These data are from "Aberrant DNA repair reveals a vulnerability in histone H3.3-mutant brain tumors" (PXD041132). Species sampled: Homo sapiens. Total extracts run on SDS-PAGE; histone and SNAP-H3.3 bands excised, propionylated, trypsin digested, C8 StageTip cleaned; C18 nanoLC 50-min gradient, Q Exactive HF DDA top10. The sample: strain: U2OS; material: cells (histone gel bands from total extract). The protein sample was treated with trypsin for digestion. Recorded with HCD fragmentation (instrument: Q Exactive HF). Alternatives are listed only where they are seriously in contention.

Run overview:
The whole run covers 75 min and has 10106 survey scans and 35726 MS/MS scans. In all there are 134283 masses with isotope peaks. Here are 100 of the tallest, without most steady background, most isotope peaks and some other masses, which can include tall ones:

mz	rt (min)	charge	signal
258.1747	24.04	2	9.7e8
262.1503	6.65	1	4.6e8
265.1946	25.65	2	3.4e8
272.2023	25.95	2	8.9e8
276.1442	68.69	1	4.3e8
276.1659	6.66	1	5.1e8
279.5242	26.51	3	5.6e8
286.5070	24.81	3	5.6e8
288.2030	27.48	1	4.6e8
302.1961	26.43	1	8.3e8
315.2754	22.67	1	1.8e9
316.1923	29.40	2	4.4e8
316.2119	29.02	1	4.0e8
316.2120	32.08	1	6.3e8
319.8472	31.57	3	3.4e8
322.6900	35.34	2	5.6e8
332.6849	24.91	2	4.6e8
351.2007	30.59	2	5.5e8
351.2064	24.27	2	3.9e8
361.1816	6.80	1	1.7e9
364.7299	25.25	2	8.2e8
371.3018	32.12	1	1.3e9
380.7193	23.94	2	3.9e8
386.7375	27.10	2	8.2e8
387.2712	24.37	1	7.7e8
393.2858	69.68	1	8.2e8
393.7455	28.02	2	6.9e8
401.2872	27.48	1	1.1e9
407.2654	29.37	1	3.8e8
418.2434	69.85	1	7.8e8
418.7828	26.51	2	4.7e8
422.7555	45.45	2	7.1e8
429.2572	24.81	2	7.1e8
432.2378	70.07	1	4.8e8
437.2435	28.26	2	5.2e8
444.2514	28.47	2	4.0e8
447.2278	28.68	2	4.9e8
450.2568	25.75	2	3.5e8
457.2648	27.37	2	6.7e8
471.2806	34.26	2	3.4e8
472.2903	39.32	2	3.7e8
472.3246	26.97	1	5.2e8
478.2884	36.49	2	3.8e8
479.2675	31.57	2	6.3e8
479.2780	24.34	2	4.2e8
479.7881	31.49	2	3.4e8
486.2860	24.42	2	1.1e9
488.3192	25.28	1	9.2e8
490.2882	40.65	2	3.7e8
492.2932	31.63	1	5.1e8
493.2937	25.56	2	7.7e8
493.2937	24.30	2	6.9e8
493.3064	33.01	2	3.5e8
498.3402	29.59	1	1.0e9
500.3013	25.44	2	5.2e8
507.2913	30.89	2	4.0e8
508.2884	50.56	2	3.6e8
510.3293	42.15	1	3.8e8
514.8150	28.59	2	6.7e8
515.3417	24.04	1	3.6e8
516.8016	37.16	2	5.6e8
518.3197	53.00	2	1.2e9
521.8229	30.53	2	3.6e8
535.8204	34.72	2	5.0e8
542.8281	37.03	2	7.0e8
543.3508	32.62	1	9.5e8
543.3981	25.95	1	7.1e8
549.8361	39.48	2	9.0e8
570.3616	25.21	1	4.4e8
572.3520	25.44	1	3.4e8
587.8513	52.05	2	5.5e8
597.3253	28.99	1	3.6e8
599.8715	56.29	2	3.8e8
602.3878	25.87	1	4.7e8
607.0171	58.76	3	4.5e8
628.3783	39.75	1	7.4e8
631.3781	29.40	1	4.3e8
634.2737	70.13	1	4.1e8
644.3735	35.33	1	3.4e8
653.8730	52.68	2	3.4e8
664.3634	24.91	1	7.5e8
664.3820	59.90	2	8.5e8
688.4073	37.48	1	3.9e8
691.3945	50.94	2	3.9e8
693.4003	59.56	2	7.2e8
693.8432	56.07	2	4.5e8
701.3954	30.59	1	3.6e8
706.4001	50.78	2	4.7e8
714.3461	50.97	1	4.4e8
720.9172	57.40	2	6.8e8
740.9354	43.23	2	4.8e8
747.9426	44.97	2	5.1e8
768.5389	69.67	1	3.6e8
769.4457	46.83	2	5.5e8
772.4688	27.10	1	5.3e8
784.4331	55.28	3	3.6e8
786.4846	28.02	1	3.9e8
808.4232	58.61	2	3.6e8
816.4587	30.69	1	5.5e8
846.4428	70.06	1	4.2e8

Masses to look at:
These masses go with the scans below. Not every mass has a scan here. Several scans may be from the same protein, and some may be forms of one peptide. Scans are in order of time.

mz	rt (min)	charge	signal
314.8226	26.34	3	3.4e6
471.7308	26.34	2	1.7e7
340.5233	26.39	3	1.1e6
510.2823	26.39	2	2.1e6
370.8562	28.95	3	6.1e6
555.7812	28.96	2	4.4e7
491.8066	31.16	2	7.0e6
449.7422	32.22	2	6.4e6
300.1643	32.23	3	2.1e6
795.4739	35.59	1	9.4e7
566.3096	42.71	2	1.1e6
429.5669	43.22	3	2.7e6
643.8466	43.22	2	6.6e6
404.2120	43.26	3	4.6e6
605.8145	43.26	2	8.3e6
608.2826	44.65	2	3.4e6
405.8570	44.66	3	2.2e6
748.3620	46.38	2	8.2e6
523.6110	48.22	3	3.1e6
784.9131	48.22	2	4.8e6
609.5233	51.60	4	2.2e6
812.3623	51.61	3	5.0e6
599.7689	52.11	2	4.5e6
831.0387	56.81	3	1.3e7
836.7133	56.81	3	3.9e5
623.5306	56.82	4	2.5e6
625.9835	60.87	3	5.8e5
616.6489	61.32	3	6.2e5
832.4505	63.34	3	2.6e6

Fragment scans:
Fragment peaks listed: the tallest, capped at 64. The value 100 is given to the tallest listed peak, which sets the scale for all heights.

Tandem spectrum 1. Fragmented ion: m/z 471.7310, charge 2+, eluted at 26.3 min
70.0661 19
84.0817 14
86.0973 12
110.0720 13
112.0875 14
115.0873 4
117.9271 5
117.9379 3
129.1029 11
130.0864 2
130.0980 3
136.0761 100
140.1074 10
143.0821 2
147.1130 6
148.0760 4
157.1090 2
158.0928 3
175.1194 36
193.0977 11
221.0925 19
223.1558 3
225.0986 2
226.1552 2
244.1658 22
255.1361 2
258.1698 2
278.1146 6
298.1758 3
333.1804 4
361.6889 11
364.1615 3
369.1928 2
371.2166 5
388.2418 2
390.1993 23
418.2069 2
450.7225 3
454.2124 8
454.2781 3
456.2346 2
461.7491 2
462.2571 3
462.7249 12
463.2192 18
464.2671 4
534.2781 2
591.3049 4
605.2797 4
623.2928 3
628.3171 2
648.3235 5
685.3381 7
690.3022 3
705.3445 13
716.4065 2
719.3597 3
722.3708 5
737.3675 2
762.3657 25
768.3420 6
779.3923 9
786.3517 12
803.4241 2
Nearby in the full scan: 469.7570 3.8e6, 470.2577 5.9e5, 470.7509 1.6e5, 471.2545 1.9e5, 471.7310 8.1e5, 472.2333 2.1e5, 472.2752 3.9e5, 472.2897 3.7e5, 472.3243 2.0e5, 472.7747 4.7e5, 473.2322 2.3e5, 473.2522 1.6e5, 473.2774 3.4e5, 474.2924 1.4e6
Fragment annotation: imm. R-NH3 = 112.0875, imm. Y = 136.0761, y1-H2O = 157.1090, y1-NH3 = 158.0928, y1 = 175.1194, a2 = 193.0977, b2 = 221.0925, b3 = 278.1146, y6²⁺ = 333.1804, y7²⁺ = 361.6889, y3-NH3 = 371.2166, y3 = 388.2418, y8²⁺ = 390.1993, precursor-H2O²⁺ = 462.7249, precursor-NH3²⁺ = 463.2192, y4-NH3 = 534.2781, y5-NH3 = 591.3049, y6-NH3 = 648.3235, y7-NH3 = 705.3445, y7 = 722.3708, y8-NH3 = 762.3657, b8 = 768.3420, y8 = 779.3923
Peptide call: YGGGGYGRR
Conf.: 98%
Other possibilities: none
Protein: Serine/arginine-rich splicing factor 2 (SRSF2, Q01130)

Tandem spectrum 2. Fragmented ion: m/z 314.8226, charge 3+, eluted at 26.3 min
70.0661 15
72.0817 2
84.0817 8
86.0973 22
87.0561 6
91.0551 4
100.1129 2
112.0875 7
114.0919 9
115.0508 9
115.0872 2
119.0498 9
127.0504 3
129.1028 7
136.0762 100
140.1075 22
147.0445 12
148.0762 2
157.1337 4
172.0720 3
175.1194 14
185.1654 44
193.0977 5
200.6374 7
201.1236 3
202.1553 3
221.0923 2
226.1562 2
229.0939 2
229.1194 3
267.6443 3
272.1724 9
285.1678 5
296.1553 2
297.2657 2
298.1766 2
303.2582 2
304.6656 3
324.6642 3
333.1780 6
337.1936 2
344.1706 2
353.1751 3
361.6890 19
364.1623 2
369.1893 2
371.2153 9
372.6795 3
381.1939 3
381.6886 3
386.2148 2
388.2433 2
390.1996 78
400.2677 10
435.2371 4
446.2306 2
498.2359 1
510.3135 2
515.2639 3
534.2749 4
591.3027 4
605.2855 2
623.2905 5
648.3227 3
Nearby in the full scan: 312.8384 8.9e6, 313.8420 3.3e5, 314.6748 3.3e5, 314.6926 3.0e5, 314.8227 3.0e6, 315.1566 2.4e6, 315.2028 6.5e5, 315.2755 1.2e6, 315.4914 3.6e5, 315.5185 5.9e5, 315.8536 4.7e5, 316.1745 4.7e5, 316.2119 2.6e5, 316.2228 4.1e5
Same neutral mass as scan 1, at another charge and at about the same time. Recurring here: that scan's b2, y1, y3, y6²⁺, y7²⁺ and y8²⁺.
Fragment annotation: GG-CO internal = 87.0561, imm. R-NH3 = 112.0875, GG internal = 115.0508, imm. Y = 136.0762, GGG internal = 172.0720, y1 = 175.1194, a2 = 193.0977, b2 = 221.0923, GGGG internal = 229.0939, y4-NH3²⁺ = 267.6443, y5-NH3²⁺ = 296.1553, y5²⁺ = 304.6656, y6-NH3²⁺ = 324.6642, y6²⁺ = 333.1780, y7-NH3²⁺ = 353.1751, y7²⁺ = 361.6890, y3-NH3 = 371.2153, y8-NH3²⁺ = 381.6886, y3 = 388.2433, y8²⁺ = 390.1996, y4-NH3 = 534.2749, y5-NH3 = 591.3027, y6-NH3 = 648.3227
Peptide call: YGGGGYGRR
Conf.: 99%
Other possibilities: none
Protein: Serine/arginine-rich splicing factor 2 (SRSF2, Q01130)

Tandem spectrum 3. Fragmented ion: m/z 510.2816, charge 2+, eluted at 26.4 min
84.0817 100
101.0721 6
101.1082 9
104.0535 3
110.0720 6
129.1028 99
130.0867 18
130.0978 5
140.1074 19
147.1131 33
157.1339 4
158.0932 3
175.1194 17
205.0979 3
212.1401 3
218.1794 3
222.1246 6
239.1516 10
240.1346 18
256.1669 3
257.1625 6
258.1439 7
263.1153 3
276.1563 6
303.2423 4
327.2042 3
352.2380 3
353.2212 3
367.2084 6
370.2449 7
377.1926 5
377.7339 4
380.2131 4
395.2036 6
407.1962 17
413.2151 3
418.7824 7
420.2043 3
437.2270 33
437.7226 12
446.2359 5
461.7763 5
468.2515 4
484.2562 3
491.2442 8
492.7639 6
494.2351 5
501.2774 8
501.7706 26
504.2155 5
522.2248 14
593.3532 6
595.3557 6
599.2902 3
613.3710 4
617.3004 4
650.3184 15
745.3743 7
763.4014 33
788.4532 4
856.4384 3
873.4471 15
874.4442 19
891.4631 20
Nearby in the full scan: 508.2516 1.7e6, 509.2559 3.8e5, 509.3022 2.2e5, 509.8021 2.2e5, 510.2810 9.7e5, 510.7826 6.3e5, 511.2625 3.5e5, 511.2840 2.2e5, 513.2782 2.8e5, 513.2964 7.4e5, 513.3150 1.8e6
Fragment annotation: imm. K-NH3 = 84.0817, imm. Q = 101.0721, a1 = 101.1082, imm. M = 104.0535, y1-H2O = 129.1028, y1-NH3 = 130.0867, y1 = 147.1131, b2-H2O = 239.1516, b2-NH3 = 240.1346, b2 = 257.1625, y2-H2O = 258.1439, y2 = 276.1563, b3-H2O = 352.2380, b3-NH3 = 353.2212, b3 = 370.2449, y3 = 407.1962, b7²⁺ = 437.2270, y7-NH3²⁺ = 437.7226, y7²⁺ = 446.2359, precursor-H2O²⁺ = 501.2774, precursor-NH3²⁺ = 501.7706, y4-H2O = 504.2155, y4 = 522.2248, b5-H2O = 595.3557, b5 = 613.3710, y5 = 650.3184, y6 = 763.4014, b7 = 873.4471, y7-NH3 = 874.4442, y7 = 891.4631
Peptide call: KQIKDMEK
Conf.: 99%
Other possibilities: none
Protein: EF-hand domain-containing protein D2 (EFHD2, Q96C19)

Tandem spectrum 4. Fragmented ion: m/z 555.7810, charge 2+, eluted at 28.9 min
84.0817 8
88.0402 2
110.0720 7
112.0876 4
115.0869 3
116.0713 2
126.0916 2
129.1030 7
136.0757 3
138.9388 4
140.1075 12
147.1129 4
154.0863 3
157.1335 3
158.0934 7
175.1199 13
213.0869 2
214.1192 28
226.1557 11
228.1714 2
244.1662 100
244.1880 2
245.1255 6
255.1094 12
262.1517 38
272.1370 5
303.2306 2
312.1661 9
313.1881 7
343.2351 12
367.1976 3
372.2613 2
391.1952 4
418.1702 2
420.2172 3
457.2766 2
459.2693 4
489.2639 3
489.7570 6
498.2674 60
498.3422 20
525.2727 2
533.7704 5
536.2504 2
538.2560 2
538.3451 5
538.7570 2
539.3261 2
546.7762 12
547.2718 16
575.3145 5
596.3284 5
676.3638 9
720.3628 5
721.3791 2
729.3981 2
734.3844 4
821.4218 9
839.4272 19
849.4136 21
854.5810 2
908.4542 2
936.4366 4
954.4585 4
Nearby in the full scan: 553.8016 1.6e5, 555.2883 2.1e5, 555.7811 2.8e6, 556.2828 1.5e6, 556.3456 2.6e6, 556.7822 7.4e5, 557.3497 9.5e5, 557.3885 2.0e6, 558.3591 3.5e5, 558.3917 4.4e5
Fragment annotation: a1 = 88.0402, imm. R-NH3 = 112.0876, imm. Y = 136.0757, y1-NH3 = 158.0934, y1 = 175.1199, y2-NH3 = 245.1255, b2-NH3 = 255.1094, y2 = 262.1517, b2 = 272.1370, y3 = 391.1952, b3-NH3 = 418.1702, y6²⁺ = 420.2172, y7-H2O²⁺ = 489.2639, y7-NH3²⁺ = 489.7570, y7²⁺ = 498.2674, b4 = 536.2504, precursor-H2O²⁺ = 546.7762, precursor-NH3²⁺ = 547.2718, y4 = 575.3145, y5 = 676.3638, b5 = 720.3628, y6-H2O = 821.4218, y6 = 839.4272, b6 = 849.4136, a7 = 908.4542, b7 = 936.4366
Peptide call: DRYTK[Propionyl]ESR
Conf.: 90%
Other possibilities: none
Protein: Serine/arginine-rich splicing factor 2 (SRSF2, Q01130)

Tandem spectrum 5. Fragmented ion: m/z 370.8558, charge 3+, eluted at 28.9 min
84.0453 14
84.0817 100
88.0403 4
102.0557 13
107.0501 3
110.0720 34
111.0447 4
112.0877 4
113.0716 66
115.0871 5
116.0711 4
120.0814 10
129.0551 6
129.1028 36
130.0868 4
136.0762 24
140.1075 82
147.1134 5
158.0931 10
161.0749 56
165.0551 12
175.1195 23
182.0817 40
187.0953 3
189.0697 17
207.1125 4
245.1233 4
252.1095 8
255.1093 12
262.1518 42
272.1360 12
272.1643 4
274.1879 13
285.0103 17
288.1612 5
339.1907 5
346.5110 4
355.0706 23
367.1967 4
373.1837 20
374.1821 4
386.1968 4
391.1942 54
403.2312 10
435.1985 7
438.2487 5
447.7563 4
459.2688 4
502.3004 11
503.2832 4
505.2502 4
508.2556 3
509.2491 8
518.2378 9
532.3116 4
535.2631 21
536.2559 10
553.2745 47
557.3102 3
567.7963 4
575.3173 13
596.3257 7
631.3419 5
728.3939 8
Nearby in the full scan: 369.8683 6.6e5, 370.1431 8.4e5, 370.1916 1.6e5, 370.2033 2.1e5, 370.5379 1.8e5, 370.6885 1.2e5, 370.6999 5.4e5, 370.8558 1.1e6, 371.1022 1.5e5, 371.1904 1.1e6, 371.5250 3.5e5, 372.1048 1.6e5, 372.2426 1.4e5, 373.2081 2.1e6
Same neutral mass as scan 4, in a different charge state and at about the same time. Shared peaks include that scan's b2, y1, y2, y3 and y4.
Fragment annotation: imm. E-H2O = 84.0453, a1 = 88.0403, imm. E = 102.0557, imm. R-NH3 = 112.0877, imm. Y = 136.0762, y1-NH3 = 158.0931, y1 = 175.1195, y3-H2O²⁺ = 187.0953, y2-NH3 = 245.1233, b2-NH3 = 255.1093, y2 = 262.1518, b2 = 272.1360, y4²⁺ = 288.1612, y3-H2O = 373.1837, y3 = 391.1942, b3 = 435.1985, b4-H2O = 518.2378, y4-H2O = 557.3102, y4 = 575.3173
Peptide call: DRYTK[Propionyl]ESR
Conf.: 90%
Other possibilities: none
Protein: Serine/arginine-rich splicing factor 2 (SRSF2, Q01130)

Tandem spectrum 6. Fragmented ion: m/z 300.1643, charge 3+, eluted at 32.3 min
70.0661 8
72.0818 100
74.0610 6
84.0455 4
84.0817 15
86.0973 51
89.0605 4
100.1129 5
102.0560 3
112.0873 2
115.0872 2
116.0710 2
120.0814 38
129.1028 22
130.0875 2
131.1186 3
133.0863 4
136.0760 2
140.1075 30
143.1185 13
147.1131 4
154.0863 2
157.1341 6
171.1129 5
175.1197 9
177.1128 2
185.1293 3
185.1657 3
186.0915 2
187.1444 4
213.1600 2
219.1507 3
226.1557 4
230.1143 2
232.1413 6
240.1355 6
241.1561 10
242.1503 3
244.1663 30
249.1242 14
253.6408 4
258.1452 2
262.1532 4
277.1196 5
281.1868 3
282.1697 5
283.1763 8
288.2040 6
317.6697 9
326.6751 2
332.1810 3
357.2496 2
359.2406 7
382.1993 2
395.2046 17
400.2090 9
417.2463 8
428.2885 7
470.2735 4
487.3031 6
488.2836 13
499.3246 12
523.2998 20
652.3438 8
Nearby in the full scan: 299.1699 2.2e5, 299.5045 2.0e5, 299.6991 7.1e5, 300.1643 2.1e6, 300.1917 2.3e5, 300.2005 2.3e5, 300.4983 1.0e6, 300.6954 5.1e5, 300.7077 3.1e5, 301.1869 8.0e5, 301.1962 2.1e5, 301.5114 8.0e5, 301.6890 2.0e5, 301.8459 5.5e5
Fragment annotation: imm. V = 72.0818, imm. E-H2O = 84.0455, imm. K-NH3 = 84.0817, imm. E = 102.0560, imm. R-NH3 = 112.0873, imm. F = 120.0814, imm. Y = 136.0760, y1 = 175.1197, a2 = 219.1507, y2 = 232.1413, y4-NH3²⁺ = 253.6408, y4²⁺ = 262.1532, y5-H2O²⁺ = 317.6697, y5²⁺ = 326.6751, y3 = 395.2046, y6²⁺ = 400.2090, y4 = 523.2998, y5 = 652.3438
Peptide call: VFEKYGR
Conf.: 99%
Other possibilities: none
Protein: Serine/arginine-rich splicing factor 2 (SRSF2, Q01130) (or a close relative)

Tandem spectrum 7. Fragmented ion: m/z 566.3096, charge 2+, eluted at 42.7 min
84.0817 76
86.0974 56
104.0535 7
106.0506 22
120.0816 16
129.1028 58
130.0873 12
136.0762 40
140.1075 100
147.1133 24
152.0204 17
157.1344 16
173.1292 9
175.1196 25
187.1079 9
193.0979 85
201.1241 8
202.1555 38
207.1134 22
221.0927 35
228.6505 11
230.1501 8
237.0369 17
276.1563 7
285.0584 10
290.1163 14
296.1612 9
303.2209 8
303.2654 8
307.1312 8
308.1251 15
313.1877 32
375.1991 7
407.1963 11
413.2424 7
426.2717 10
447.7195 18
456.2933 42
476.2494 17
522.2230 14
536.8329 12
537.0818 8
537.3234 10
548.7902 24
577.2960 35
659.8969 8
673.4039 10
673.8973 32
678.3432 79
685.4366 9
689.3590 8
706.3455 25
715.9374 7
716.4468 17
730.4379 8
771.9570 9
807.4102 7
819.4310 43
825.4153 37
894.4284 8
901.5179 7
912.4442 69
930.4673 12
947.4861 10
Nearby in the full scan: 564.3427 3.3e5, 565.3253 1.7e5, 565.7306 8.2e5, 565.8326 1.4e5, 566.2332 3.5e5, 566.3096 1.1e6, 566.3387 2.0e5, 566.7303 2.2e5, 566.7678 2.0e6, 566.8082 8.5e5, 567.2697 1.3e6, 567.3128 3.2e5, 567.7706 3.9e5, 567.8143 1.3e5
Relative to scan 3, this peptide measures about 112.06 Da heavier. Recurring here: that scan's y1, y2, y3 and y4.
Fragment annotation: imm. K-NH3 = 84.0817, imm. L/I = 86.0974, imm. M = 104.0535, y1-H2O = 129.1028, y1-NH3 = 130.0873, y1 = 147.1133, a1 = 157.1344, y2 = 276.1563, b2-NH3 = 296.1612, b2 = 313.1877, y3 = 407.1963, b3 = 426.2717, y4 = 522.2230, y5 = 706.3455, y6 = 819.4310, y7-NH3 = 930.4673, y7 = 947.4861
Peptide call: K[Propionyl]QIK[Propionyl]DMEK
Conf.: 90%
Other possibilities: none
Protein: EF-hand domain-containing protein D2 (EFHD2, Q96C19)

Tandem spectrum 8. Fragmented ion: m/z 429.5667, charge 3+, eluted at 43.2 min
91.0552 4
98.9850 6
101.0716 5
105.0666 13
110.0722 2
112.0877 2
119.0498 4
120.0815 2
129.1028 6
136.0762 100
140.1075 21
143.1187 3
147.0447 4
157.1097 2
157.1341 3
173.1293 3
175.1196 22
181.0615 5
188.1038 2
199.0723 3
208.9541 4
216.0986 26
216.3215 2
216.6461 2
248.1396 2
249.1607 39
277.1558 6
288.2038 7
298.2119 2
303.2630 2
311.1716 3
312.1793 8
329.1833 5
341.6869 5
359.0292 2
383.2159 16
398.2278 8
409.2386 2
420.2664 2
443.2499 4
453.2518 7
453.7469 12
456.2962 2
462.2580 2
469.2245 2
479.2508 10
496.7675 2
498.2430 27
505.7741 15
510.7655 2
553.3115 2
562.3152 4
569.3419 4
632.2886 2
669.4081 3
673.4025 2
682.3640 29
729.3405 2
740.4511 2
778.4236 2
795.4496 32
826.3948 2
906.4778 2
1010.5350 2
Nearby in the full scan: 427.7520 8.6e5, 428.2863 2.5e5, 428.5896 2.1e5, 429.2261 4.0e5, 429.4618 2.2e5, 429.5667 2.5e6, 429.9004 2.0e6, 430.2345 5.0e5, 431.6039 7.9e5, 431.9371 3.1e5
Fragment annotation: imm. Q = 101.0716, imm. H = 110.0722, imm. R-NH3 = 112.0877, imm. Y = 136.0762, y1-H2O = 157.1097, y1 = 175.1196, SQ-CO internal = 188.1038, SQ internal = 216.0986, a2 = 249.1607, b2 = 277.1558, LK[Propionyl] internal = 298.2119, LSQ-H2O internal = 311.1716, y2 = 312.1793, LSQ internal = 329.1833, y5²⁺ = 341.6869, y3 = 383.2159, y6²⁺ = 398.2278, y7-H2O²⁺ = 453.2518, y7-NH3²⁺ = 453.7469, y7²⁺ = 462.2580, y8-H2O²⁺ = 496.7675, y4 = 498.2430, y8²⁺ = 505.7741, y9-H2O²⁺ = 553.3115, y9²⁺ = 562.3152, y5 = 682.3640, y6-NH3 = 778.4236, y6 = 795.4496, y7-NH3 = 906.4778, y8 = 1010.5350
Peptide call: YLSQLK[Propionyl]DAHR
Conf.: 90%
Other possibilities: none
Protein: Coatomer subunit epsilon (COPE, O14579)

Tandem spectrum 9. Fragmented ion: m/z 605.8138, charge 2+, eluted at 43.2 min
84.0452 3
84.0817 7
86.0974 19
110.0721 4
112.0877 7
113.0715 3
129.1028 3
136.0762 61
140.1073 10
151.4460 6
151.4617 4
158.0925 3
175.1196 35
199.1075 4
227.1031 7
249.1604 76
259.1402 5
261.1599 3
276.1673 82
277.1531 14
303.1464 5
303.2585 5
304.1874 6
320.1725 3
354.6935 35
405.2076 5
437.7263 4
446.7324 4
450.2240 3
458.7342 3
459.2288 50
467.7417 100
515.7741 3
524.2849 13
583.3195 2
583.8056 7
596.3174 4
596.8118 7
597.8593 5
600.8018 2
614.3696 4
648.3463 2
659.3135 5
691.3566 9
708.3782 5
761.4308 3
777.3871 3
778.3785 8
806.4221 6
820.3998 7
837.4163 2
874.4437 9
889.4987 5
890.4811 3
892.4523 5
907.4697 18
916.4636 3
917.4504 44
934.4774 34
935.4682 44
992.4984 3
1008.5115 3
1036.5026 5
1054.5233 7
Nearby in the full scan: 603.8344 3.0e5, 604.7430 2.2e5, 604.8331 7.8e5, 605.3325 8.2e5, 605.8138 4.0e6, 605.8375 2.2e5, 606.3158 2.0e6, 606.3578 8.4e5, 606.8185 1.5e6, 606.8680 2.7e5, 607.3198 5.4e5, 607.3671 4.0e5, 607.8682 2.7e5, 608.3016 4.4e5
Fragment annotation: imm. E-H2O = 84.0452, imm. L/I = 86.0974, imm. R-NH3 = 112.0877, imm. Y = 136.0762, y1-NH3 = 158.0925, y1 = 175.1196, PE-CO internal = 199.1075, PE internal = 227.1031, a2 = 249.1604, b2-H2O = 259.1402, y2 = 276.1673, b2 = 277.1531, y5²⁺ = 354.6935, y3 = 405.2076, y7-H2O²⁺ = 458.7342, b7-H2O²⁺ = 459.2288, y7²⁺ = 467.7417, y8-NH3²⁺ = 515.7741, y8²⁺ = 524.2849, precursor-H2O²⁺ = 596.8118, PEFRE internal = 659.3135, y5-NH3 = 691.3566, y5 = 708.3782, b6 = 806.4221, y6-NH3 = 820.3998, y6 = 837.4163, a7 = 907.4697, y7-H2O = 916.4636, b7-H2O = 917.4504, y7 = 934.4774, b7 = 935.4682, a8 = 1008.5115, b8 = 1036.5026
Peptide call: YLPEFRETR
Conf.: 99%
Other possibilities: none
Protein: Uroporphyrinogen decarboxylase (UROD, P06132)

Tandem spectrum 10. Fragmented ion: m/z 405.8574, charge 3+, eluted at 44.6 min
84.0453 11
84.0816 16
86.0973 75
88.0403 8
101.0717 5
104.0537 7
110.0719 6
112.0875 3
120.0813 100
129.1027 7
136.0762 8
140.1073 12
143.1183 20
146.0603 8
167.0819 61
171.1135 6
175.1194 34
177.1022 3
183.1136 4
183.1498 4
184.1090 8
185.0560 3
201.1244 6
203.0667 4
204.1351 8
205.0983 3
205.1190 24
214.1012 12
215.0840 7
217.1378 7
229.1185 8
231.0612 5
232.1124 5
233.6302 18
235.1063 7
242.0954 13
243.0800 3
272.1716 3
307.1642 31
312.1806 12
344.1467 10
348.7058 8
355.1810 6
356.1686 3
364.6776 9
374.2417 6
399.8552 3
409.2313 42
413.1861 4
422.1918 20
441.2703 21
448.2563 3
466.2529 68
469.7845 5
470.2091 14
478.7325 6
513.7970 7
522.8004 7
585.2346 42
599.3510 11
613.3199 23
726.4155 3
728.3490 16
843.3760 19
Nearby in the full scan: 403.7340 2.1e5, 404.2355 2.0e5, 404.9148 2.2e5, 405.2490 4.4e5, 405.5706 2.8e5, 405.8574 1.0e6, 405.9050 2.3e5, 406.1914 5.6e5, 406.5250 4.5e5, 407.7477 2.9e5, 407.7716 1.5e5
Fragment annotation: imm. Q-NH3 = 84.0453, imm. L/I = 86.0973, imm. D = 88.0403, a1 = 101.0717, imm. M = 104.0537, imm. H = 110.0719, imm. R-NH3 = 112.0875, imm. F = 120.0813, y1 = 175.1194, FG-CO internal = 177.1022, LD-CO internal = 201.1244, DD-CO internal = 203.0667, FG internal = 205.0983, y3²⁺ = 205.1190, LD internal = 229.1185, DD internal = 231.0612, a2 = 232.1124, y4²⁺ = 233.6302, b2-H2O = 242.0954, b2-NH3 = 243.0800, y5²⁺ = 307.1642, y2 = 312.1806, LDD internal = 344.1467, b3-H2O = 355.1810, b3-NH3 = 356.1686, y6²⁺ = 364.6776, precursor-H2O³⁺ = 399.8552, y3 = 409.2313, y7-H2O²⁺ = 413.1861, y7²⁺ = 422.1918, y4 = 466.2529, b4-H2O = 470.2091, y8²⁺ = 478.7325, b5-H2O = 585.2346, y5 = 613.3199, y6 = 728.3490, y7 = 843.3760
Peptide call: QMLDDFGPHR
Conf.: 99%
Other possibilities: none
Protein: Uroporphyrinogen decarboxylase (UROD, P06132)

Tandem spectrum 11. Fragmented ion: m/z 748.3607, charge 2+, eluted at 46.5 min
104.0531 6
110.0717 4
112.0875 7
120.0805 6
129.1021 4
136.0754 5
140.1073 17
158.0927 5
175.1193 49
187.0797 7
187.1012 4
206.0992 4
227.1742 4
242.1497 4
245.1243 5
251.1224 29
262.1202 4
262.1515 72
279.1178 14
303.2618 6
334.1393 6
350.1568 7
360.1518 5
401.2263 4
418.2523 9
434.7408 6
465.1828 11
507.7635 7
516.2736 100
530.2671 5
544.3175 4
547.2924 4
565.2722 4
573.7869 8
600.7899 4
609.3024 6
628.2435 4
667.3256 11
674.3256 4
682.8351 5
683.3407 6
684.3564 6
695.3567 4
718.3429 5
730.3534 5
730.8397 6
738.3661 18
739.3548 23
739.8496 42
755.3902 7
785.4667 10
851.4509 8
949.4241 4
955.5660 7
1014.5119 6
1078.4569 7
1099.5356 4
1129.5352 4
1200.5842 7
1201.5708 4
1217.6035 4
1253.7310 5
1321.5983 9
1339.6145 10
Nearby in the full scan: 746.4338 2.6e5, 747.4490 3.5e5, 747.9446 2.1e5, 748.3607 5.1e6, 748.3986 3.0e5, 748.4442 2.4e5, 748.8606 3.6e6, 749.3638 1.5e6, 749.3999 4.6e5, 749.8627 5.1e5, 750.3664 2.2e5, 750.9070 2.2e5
Fragment annotation: imm. M = 104.0531, imm. H = 110.0717, imm. R-NH3 = 112.0875, imm. F = 120.0805, imm. Y = 136.0754, y1-NH3 = 158.0927, y1 = 175.1193, a2 = 251.1224, b2 = 279.1178, FAD internal = 334.1393, b3 = 350.1568, y3-NH3 = 401.2263, y3 = 418.2523, y7²⁺ = 434.7408, b4 = 465.1828, y8-NH3²⁺ = 507.7635, y8²⁺ = 516.2736, y4-NH3 = 530.2671, y4 = 547.2924, y9-NH3²⁺ = 565.2722, y9²⁺ = 573.7869, y10-NH3²⁺ = 600.7899, y10²⁺ = 609.3024, b5 = 628.2435, y5-NH3 = 667.3256, y11-NH3²⁺ = 674.3256, y11²⁺ = 682.8351, y11²⁺ 13C = 683.3407, y5 = 684.3564, y6-NH3 = 738.3661, precursor-H2O²⁺ = 739.3548, precursor-NH3²⁺ = 739.8496, y6 = 755.3902, y7-NH3 = 851.4509, b8 = 949.4241, y8-NH3 = 1014.5119, b9 = 1078.4569, y9-NH3 = 1129.5352, y10-NH3 = 1200.5842, y10 = 1217.6035, b11 = 1321.5983
Peptide call: MFADYLAHESRR
Conf.: 99%
Other possibilities: none
Protein: Coatomer subunit epsilon (COPE, O14579)

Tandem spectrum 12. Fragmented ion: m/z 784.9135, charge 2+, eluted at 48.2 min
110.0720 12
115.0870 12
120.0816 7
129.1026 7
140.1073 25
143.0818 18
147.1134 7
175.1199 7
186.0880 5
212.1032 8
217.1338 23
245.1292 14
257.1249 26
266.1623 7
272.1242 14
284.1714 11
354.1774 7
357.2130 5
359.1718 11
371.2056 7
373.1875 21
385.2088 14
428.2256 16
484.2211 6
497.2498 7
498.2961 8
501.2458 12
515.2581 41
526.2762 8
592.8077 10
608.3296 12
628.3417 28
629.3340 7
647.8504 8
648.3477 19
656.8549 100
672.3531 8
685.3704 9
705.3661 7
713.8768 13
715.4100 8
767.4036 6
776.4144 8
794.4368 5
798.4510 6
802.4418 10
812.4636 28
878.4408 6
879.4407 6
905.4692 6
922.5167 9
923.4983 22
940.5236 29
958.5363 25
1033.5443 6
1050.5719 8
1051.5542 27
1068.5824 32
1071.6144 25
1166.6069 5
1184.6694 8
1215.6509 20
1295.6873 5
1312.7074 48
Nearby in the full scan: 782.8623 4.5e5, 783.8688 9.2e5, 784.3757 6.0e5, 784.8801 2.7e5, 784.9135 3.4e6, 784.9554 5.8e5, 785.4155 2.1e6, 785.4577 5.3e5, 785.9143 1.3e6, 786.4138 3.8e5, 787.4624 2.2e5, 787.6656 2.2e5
Fragment annotation: imm. H = 110.0720, a2 = 115.0870, imm. F = 120.0816, y1-H2O = 129.1026, b2 = 143.0818, y1 = 147.1134, AN internal = 186.0880, NP internal = 212.1032, PF-CO internal = 217.1338, PF internal = 245.1292, b3 = 257.1249, y2-H2O = 266.1623, y2 = 284.1714, b4 = 354.1774, NPF internal = 359.1718, y3 = 371.2056, PFQ internal = 373.1875, y4 = 428.2256, b5-NH3 = 484.2211, y5-H2O = 497.2498, b5 = 501.2458, y5 = 515.2581, y9-NH3²⁺ = 526.2762, y10²⁺ = 608.3296, y6 = 628.3417, y11-H2O²⁺ = 647.8504, y11-NH3²⁺ = 648.3477, y11²⁺ = 656.8549, PFQQK[Propionyl] internal = 685.3704, y12-NH3²⁺ = 705.3661, y12²⁺ = 713.8768, PFQQK[Propionyl]L internal = 798.4510, y7 = 812.4636, y8-H2O = 922.5167, y8-NH3 = 923.4983, y8 = 940.5236, y9-H2O = 1050.5719, y9-NH3 = 1051.5542, y9 = 1068.5824, y10 = 1215.6509, y11-NH3 = 1295.6873, y11 = 1312.7074
Peptide call: AANPFQQK[Propionyl]LSGSHK
Conf.: 90%
Other possibilities: none
Protein: Protein tweety homolog 3 (TTYH3, Q9C0H2)

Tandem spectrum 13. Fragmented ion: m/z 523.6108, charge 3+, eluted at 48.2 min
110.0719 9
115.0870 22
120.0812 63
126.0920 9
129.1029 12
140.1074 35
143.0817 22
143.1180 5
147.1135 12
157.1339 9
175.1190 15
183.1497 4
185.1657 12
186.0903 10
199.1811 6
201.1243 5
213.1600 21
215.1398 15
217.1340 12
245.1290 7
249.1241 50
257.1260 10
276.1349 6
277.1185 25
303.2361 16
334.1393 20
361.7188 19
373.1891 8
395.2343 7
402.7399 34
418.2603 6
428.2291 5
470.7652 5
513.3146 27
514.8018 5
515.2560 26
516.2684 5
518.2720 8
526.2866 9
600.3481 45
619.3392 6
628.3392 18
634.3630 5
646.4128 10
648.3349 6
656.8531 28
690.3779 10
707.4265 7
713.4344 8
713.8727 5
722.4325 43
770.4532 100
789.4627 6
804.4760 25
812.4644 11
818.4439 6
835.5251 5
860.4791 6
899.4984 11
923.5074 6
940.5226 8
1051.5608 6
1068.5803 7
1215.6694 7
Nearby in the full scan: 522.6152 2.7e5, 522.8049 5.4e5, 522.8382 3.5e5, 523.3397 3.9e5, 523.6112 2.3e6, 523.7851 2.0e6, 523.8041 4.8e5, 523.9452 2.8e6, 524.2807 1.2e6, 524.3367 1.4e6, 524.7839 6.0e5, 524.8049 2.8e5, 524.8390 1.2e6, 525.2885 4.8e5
The same neutral mass as scan 12, in a different charge state and at about the same time. The peaks in common include that scan's y5, y6, y7, y8, y9, y10, y11²⁺ and y12²⁺.
Fragment annotation: imm. H = 110.0719, a2 = 115.0870, imm. F = 120.0812, y1-H2O = 129.1029, b2 = 143.0817, y1 = 147.1135, y5-H2O²⁺ = 249.1241, b3 = 257.1260, PFQ internal = 373.1891, y4 = 428.2291, y8²⁺ = 470.7652, y5 = 515.2560, y9-NH3²⁺ = 526.2866, y6 = 628.3392, y11-NH3²⁺ = 648.3349, y11²⁺ = 656.8531, y12²⁺ = 713.8727, y7 = 812.4644, y8-NH3 = 923.5074, y8 = 940.5226, y9-NH3 = 1051.5608, y9 = 1068.5803, y10 = 1215.6694
Peptide call: AANPFQQK[Propionyl]LSGSHK
Conf.: 90%
Other possibilities: none
Protein: Protein tweety homolog 3 (TTYH3, Q9C0H2)

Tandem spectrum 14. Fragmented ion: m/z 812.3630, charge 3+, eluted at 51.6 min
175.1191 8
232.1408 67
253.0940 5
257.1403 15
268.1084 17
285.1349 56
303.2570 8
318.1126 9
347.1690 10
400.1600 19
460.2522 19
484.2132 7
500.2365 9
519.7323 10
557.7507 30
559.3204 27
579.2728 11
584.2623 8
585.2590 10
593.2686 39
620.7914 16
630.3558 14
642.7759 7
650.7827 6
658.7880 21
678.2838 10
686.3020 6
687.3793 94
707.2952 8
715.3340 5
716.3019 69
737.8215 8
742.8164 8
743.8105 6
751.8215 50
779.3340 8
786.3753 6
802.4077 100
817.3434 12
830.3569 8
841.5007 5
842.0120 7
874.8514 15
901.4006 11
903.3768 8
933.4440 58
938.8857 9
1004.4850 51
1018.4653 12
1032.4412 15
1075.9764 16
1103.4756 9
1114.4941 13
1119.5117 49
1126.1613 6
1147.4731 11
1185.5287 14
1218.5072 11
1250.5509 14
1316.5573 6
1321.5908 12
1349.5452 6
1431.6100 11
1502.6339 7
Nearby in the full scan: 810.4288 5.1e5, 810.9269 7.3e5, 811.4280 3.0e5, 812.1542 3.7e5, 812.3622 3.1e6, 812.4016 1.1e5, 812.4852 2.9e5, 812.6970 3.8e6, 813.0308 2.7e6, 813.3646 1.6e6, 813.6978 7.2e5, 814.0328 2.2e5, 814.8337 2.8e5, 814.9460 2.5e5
Fragment annotation: y1 = 175.1191, y2 = 232.1408, HD internal = 253.0940, a2 = 257.1403, b2 = 285.1349, DAM internal = 318.1126, y3 = 347.1690, b3 = 400.1600, y4 = 460.2522, b8²⁺ = 500.2365, b9²⁺ = 557.7507, y5 = 559.3204, b10-H2O²⁺ = 584.2623, b10²⁺ = 593.2686, y6 = 630.3558, b11²⁺ = 658.7880, y7 = 687.3793, b12-H2O²⁺ = 707.2952, b12²⁺ = 716.3019, b13-H2O²⁺ = 742.8164, b13²⁺ = 751.8215, y8 = 802.4077, b14²⁺ = 817.3434, b15²⁺ = 874.8514, y9 = 933.4440, b17²⁺ = 938.8857, y10 = 1004.4850, y19²⁺ = 1018.4653, y20²⁺ = 1075.9764, b9 = 1114.4941, y11 = 1119.5117, b10 = 1185.5287, y12 = 1250.5509, y13 = 1321.5908, b12 = 1431.6100, b13 = 1502.6339
Peptide call: FHDKRDAEDAMDAMDGAVLDGR
Conf.: 99%
Other possibilities: none
Protein: Serine/arginine-rich splicing factor 2 (SRSF2, Q01130)

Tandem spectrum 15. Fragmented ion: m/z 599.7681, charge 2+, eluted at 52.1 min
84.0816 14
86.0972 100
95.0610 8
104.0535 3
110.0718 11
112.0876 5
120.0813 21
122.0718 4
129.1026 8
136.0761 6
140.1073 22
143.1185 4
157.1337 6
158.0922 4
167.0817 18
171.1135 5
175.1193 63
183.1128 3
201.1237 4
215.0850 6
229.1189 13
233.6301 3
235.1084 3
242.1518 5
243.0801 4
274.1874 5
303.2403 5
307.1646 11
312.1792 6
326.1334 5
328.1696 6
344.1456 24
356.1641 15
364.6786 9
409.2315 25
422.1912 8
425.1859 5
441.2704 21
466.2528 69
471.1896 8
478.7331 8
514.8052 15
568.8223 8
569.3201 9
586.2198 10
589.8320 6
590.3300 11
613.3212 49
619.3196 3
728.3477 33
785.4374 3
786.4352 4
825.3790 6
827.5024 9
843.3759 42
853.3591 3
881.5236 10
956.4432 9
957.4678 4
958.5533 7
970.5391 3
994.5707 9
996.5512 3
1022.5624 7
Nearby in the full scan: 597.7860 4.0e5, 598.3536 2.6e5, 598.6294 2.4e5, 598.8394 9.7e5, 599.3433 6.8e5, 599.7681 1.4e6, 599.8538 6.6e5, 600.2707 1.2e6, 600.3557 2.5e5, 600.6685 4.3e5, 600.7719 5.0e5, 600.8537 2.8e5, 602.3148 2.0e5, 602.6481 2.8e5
Relative to scan 10, this peptide measures about 17.03 Da lighter. Recurring here: that scan's y4, y5, y5²⁺, y6, y6²⁺, y7, y7²⁺ and y8²⁺.
Fragment annotation: imm. L/I = 86.0972, imm. M = 104.0535, imm. H = 110.0718, imm. R-NH3 = 112.0876, imm. F = 120.0813, y1-NH3 = 158.0922, y1 = 175.1193, LD-CO internal = 201.1237, a2 = 215.0850, LD internal = 229.1189, b2 = 243.0801, y5²⁺ = 307.1646, y2 = 312.1792, a3 = 328.1696, LDD internal = 344.1456, b3 = 356.1641, y6²⁺ = 364.6786, y3 = 409.2315, y7²⁺ = 422.1912, y4 = 466.2528, b4 = 471.1896, y8²⁺ = 478.7331, b5 = 586.2198, y5 = 613.3212, y6 = 728.3477, y7 = 843.3759
Peptide call: [Gln->pyro-Glu]-QMLDDFGPHR
Conf.: 99%
Other possibilities: none
Protein: Uroporphyrinogen decarboxylase (UROD, P06132)

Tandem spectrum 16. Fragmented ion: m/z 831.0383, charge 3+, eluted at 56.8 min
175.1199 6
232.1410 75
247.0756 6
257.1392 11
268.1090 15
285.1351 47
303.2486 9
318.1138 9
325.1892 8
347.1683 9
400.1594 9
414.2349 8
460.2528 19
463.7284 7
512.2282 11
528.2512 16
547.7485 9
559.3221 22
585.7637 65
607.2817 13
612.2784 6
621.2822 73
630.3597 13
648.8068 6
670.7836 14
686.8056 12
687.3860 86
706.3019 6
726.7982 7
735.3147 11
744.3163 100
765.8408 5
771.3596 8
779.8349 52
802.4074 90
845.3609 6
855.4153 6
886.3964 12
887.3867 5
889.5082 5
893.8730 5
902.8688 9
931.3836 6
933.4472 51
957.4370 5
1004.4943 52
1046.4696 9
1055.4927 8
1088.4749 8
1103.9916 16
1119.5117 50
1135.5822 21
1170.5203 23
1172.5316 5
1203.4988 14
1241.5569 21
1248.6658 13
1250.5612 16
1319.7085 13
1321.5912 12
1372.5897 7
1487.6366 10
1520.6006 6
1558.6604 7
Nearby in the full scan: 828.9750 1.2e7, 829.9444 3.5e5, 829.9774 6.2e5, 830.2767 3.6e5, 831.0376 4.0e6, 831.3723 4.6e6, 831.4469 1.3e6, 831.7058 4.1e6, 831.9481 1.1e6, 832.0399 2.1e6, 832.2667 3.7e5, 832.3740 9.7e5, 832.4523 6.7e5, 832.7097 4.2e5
Against scan 14, the neutral mass is about 56.03 Da heavier. Recurring here: that scan's y6, y7, y8, y9, y10, y11, y12 and y13. Shifted by that mass, divided by the ion's charge: that scan's b8²⁺ to 528.2512, b9 to 1170.5203, b9²⁺ to 585.7637, b10 to 1241.5569, b10²⁺ to 621.2822.
Fragment annotation: y1 = 175.1199, y2 = 232.1410, MD internal = 247.0756, a2 = 257.1392, b2 = 285.1351, DAM internal = 318.1138, y3 = 347.1683, b3 = 400.1594, y4 = 460.2528, b7²⁺ = 463.7284, b8²⁺ = 528.2512, y5 = 559.3221, b9²⁺ = 585.7637, b10-H2O²⁺ = 612.2784, b10²⁺ = 621.2822, y6 = 630.3597, b11²⁺ = 686.8056, y7 = 687.3860, b12-H2O²⁺ = 735.3147, b12²⁺ = 744.3163, b13²⁺ = 779.8349, y8 = 802.4074, b14²⁺ = 845.3609, b6 = 855.4153, b15²⁺ = 902.8688, b16²⁺ = 931.3836, y9 = 933.4472, y10 = 1004.4943, y19²⁺ = 1046.4696, b8 = 1055.4927, y20²⁺ = 1103.9916, y11 = 1119.5117, b9 = 1170.5203, y21²⁺ = 1172.5316, b10 = 1241.5569, y12 = 1250.5612, y13 = 1321.5912, b11 = 1372.5897, b12 = 1487.6366, b13 = 1558.6604
Peptide call: FHDK[Propionyl]RDAEDAMDAMDGAVLDGR
Conf.: 90%
Other possibilities: none
Protein: Serine/arginine-rich splicing factor 2 (SRSF2, Q01130)

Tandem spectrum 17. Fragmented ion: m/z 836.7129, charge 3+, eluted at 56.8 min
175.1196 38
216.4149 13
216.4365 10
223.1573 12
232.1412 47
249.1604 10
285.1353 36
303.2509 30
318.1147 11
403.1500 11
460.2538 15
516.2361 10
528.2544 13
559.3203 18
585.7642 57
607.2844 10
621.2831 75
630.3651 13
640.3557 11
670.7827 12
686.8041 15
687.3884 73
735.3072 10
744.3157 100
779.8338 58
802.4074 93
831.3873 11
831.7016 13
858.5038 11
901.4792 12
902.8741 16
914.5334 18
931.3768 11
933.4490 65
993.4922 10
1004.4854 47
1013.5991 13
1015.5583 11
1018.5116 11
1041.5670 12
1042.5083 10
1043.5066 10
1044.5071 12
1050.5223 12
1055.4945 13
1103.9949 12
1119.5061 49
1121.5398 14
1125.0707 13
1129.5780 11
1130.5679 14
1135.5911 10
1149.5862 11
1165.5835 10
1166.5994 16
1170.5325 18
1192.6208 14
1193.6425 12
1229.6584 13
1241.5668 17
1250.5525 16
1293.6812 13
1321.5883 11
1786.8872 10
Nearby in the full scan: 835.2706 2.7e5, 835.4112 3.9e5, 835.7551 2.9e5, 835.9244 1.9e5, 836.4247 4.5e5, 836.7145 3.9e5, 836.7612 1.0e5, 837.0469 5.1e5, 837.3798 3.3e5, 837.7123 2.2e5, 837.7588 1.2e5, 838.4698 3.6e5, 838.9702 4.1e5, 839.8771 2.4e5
Fragment annotation: y1 = 175.1196, y2 = 232.1412, b2 = 285.1353, DAM internal = 318.1147, y4 = 460.2538, b8²⁺ = 528.2544, y5 = 559.3203, b9²⁺ = 585.7642, b10²⁺ = 621.2831, y6 = 630.3651, y8 = 802.4074, y9 = 933.4490, y10 = 1004.4854, b8 = 1055.4945, y11 = 1119.5061, b10 = 1241.5668
Peptide call: FHDK[Propionyl]RDAEDAM[Oxidation]DAMDGAVLDGR selected as M+1
Conf.: 45%
Other possibilities: FHDK[Propionyl]RDAEDAMDAM[Oxidation]DGAVLDGR selected as M+1, probability 45%
The fragments leave the site open.
Protein: Serine/arginine-rich splicing factor 2 (SRSF2, Q01130)

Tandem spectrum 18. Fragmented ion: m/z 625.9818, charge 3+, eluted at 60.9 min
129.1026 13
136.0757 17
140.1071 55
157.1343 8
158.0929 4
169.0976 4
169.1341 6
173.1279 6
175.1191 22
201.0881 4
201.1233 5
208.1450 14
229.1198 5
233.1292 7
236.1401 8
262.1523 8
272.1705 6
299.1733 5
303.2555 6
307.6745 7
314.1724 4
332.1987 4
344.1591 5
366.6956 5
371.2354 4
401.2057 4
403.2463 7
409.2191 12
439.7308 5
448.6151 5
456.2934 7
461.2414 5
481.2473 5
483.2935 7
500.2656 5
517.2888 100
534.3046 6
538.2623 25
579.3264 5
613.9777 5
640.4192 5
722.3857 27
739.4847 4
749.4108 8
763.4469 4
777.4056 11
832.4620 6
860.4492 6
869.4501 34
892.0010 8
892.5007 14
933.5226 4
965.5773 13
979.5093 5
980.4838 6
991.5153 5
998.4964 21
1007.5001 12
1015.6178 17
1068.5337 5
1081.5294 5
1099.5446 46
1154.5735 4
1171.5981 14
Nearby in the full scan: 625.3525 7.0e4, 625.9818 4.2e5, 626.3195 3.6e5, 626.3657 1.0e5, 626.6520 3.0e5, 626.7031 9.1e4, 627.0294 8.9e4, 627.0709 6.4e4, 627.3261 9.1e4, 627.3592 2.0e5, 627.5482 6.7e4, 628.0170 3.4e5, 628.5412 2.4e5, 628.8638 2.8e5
Fragment annotation: imm. Y = 136.0757, y1-NH3 = 158.0929, y1 = 175.1191, y2 = 262.1523, b5²⁺ = 307.6745, K[Propionyl]E internal = 314.1724, FK[Propionyl] internal = 332.1987, b3 = 403.2463, y3 = 409.2191, b7²⁺ = 439.7308, EFK[Propionyl] internal = 461.2414, b4-NH3 = 500.2656, b4 = 517.2888, y4 = 538.2623, y5 = 722.3857, a6 = 749.4108, b6 = 777.4056, b7-H2O = 860.4492, y6 = 869.4501, y7-H2O = 980.4838, y7 = 998.4964, b8 = 1007.5001, y8-H2O = 1081.5294, y8 = 1099.5446, b9 = 1154.5735
Peptide call: RVFNPYTEFK[Propionyl]EFSR
Conf.: 90%
Other possibilities: none
Protein: EF-hand domain-containing protein D2 (EFHD2, Q96C19)

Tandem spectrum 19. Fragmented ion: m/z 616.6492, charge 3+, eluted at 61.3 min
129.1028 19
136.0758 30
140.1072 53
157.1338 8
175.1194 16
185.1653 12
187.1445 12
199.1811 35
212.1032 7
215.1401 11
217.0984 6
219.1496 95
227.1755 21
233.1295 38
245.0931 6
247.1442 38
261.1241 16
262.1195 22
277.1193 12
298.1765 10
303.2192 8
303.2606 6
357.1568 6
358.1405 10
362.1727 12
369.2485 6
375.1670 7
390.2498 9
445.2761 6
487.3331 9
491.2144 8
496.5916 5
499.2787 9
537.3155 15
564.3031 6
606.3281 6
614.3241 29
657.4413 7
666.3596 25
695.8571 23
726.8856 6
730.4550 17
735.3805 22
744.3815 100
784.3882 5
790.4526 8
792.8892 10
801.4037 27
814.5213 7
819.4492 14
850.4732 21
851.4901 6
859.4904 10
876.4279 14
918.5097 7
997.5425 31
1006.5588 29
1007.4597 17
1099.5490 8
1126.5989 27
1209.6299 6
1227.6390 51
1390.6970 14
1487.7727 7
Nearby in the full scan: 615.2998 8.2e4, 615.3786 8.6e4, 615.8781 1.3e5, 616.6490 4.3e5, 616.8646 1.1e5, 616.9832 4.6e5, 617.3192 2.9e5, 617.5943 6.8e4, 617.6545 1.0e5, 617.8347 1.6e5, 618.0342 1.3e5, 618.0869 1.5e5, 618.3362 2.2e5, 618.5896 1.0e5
Fragment annotation: y1-H2O = 129.1028, imm. Y = 136.0758, NP internal = 212.1032, a2 = 219.1496, PY-CO internal = 233.1295, b2 = 247.1442, PY internal = 261.1241, FN internal = 262.1195, EF internal = 277.1193, y2 = 303.2192, PYT internal = 362.1727, NPY internal = 375.1670, y3 = 390.2498, PYTE internal = 491.2144, y11³⁺ = 496.5916, y7²⁺ = 499.2787, y4 = 537.3155, y9²⁺ = 614.3241, y5 = 666.3596, y10²⁺ = 695.8571, y11-H2O²⁺ = 735.3805, y11²⁺ = 744.3815, y12-NH3²⁺ = 792.8892, y12²⁺ = 801.4037, y6 = 850.4732, y7 = 997.5425, y8 = 1126.5989, y9-H2O = 1209.6299, y9 = 1227.6390, y10 = 1390.6970, y11 = 1487.7727
Peptide call: VFNPYTEFK[Propionyl]EFSRK
Conf.: 90%
Other possibilities: none
Protein: EF-hand domain-containing protein D2 (EFHD2, Q96C19)

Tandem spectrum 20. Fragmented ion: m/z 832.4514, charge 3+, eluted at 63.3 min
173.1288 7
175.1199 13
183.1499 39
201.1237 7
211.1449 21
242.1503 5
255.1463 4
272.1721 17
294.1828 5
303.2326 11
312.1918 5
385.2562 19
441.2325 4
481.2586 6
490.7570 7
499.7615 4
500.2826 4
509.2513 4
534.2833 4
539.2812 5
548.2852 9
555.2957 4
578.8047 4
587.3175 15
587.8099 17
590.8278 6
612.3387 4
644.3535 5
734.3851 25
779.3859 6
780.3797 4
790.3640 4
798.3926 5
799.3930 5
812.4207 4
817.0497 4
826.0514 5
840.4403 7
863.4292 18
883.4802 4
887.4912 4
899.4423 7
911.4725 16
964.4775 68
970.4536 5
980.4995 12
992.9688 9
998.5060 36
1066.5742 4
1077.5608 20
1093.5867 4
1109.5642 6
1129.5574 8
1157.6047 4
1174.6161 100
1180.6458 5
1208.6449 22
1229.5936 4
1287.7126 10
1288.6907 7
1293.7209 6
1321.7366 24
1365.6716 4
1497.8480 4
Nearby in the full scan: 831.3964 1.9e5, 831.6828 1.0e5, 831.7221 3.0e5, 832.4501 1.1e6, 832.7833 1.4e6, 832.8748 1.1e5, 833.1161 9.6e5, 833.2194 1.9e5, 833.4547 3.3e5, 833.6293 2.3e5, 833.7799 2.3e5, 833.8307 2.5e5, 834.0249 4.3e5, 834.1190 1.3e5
Fragment annotation: a2 = 173.1288, y1 = 175.1199, PI-CO internal = 183.1499, b2 = 201.1237, PI internal = 211.1449, y2-NH3 = 255.1463, y2 = 272.1721, PIT-H2O internal = 294.1828, PIT internal = 312.1918, y3 = 385.2562, PITE internal = 441.2325, b9-H2O²⁺ = 490.7570, b9²⁺ = 499.7615, y4 = 500.2826, y9²⁺ = 539.2812, b10²⁺ = 548.2852, y10-H2O²⁺ = 578.8047, y5 = 587.3175, y10²⁺ = 587.8099, y11²⁺ = 644.3535, y6 = 734.3851, b7 = 840.4403, y7 = 863.4292, a8 = 883.4802, b8 = 911.4725, y8 = 964.4775, b9-H2O = 980.4995, b9 = 998.5060, y9 = 1077.5608, y10 = 1174.6161, a11 = 1180.6458, b11 = 1208.6449, y11 = 1287.7126, b12 = 1321.7366, y13 = 1497.8480
Peptide call: VTGNFK[Propionyl]HASPILPITEFSDIPR
Conf.: 90%
Other possibilities: none
Protein: Lamina-associated polypeptide 2, isoforms beta/gamma (TMPO, P42167)

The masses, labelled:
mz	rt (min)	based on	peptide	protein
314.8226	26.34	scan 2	YGGGGYGRR	SRSF2
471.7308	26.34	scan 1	YGGGGYGRR	SRSF2
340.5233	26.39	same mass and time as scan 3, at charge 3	KQIKDMEK	EFHD2
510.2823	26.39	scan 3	KQIKDMEK	EFHD2
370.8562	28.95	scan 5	DRYTK[Propionyl]ESR	SRSF2
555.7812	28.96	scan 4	DRYTK[Propionyl]ESR	SRSF2
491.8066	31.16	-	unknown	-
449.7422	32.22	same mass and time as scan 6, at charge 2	VFEKYGR	SRSF2 (or a close relative)
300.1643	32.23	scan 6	VFEKYGR	SRSF2 (or a close relative)
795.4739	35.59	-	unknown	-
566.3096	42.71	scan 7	K[Propionyl]QIK[Propionyl]DMEK	EFHD2
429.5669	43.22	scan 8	YLSQLK[Propionyl]DAHR	COPE
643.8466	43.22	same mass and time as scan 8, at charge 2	YLSQLK[Propionyl]DAHR	COPE
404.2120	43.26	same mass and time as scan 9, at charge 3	YLPEFRETR	UROD
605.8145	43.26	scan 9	YLPEFRETR	UROD
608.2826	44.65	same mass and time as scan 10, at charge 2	QMLDDFGPHR	UROD
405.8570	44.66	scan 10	QMLDDFGPHR	UROD
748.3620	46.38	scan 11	MFADYLAHESRR	COPE
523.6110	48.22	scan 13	AANPFQQK[Propionyl]LSGSHK	TTYH3
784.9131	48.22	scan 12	AANPFQQK[Propionyl]LSGSHK	TTYH3
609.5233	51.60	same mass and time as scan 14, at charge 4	FHDKRDAEDAMDAMDGAVLDGR	SRSF2
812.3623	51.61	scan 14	FHDKRDAEDAMDAMDGAVLDGR	SRSF2
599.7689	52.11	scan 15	[Gln->pyro-Glu]-QMLDDFGPHR	UROD
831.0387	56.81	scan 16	FHDK[Propionyl]RDAEDAMDAMDGAVLDGR	SRSF2
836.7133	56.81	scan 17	FHDK[Propionyl]RDAEDAM[Oxidation]DAMDGAVLDGR selected as M+1 (site uncertain)	SRSF2
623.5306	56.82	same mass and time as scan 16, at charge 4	FHDK[Propionyl]RDAEDAMDAMDGAVLDGR	SRSF2
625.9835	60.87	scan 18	RVFNPYTEFK[Propionyl]EFSR	EFHD2
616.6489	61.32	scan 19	VFNPYTEFK[Propionyl]EFSRK	EFHD2
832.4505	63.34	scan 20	VTGNFK[Propionyl]HASPILPITEFSDIPR	TMPO

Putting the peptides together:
- Scans 1, 2, 4, 5, 6, 14, 16 and 17: 4 peptides of Serine/arginine-rich splicing factor 2 (SRSF2, Q01130). These scans cover residues 33-39, 48-55, 62-83 and 110-118 of its 221 residues. 1 of the peptides could also come from a close relative.
- Scans 3, 7, 18 and 19: 3 peptides of EF-hand domain-containing protein D2 (EFHD2, Q96C19). These scans cover residues 78-99 of its 240 residues.
- Scans 8 and 11: 2 peptides of Coatomer subunit epsilon (COPE, O14579). These scans cover residues 86-97 and 273-282 of its 308 residues.
- Scans 9, 10 and 15: 2 peptides of Uroporphyrinogen decarboxylase (UROD, P06132). These scans cover residues 42-50 and 323-332 of its 367 residues.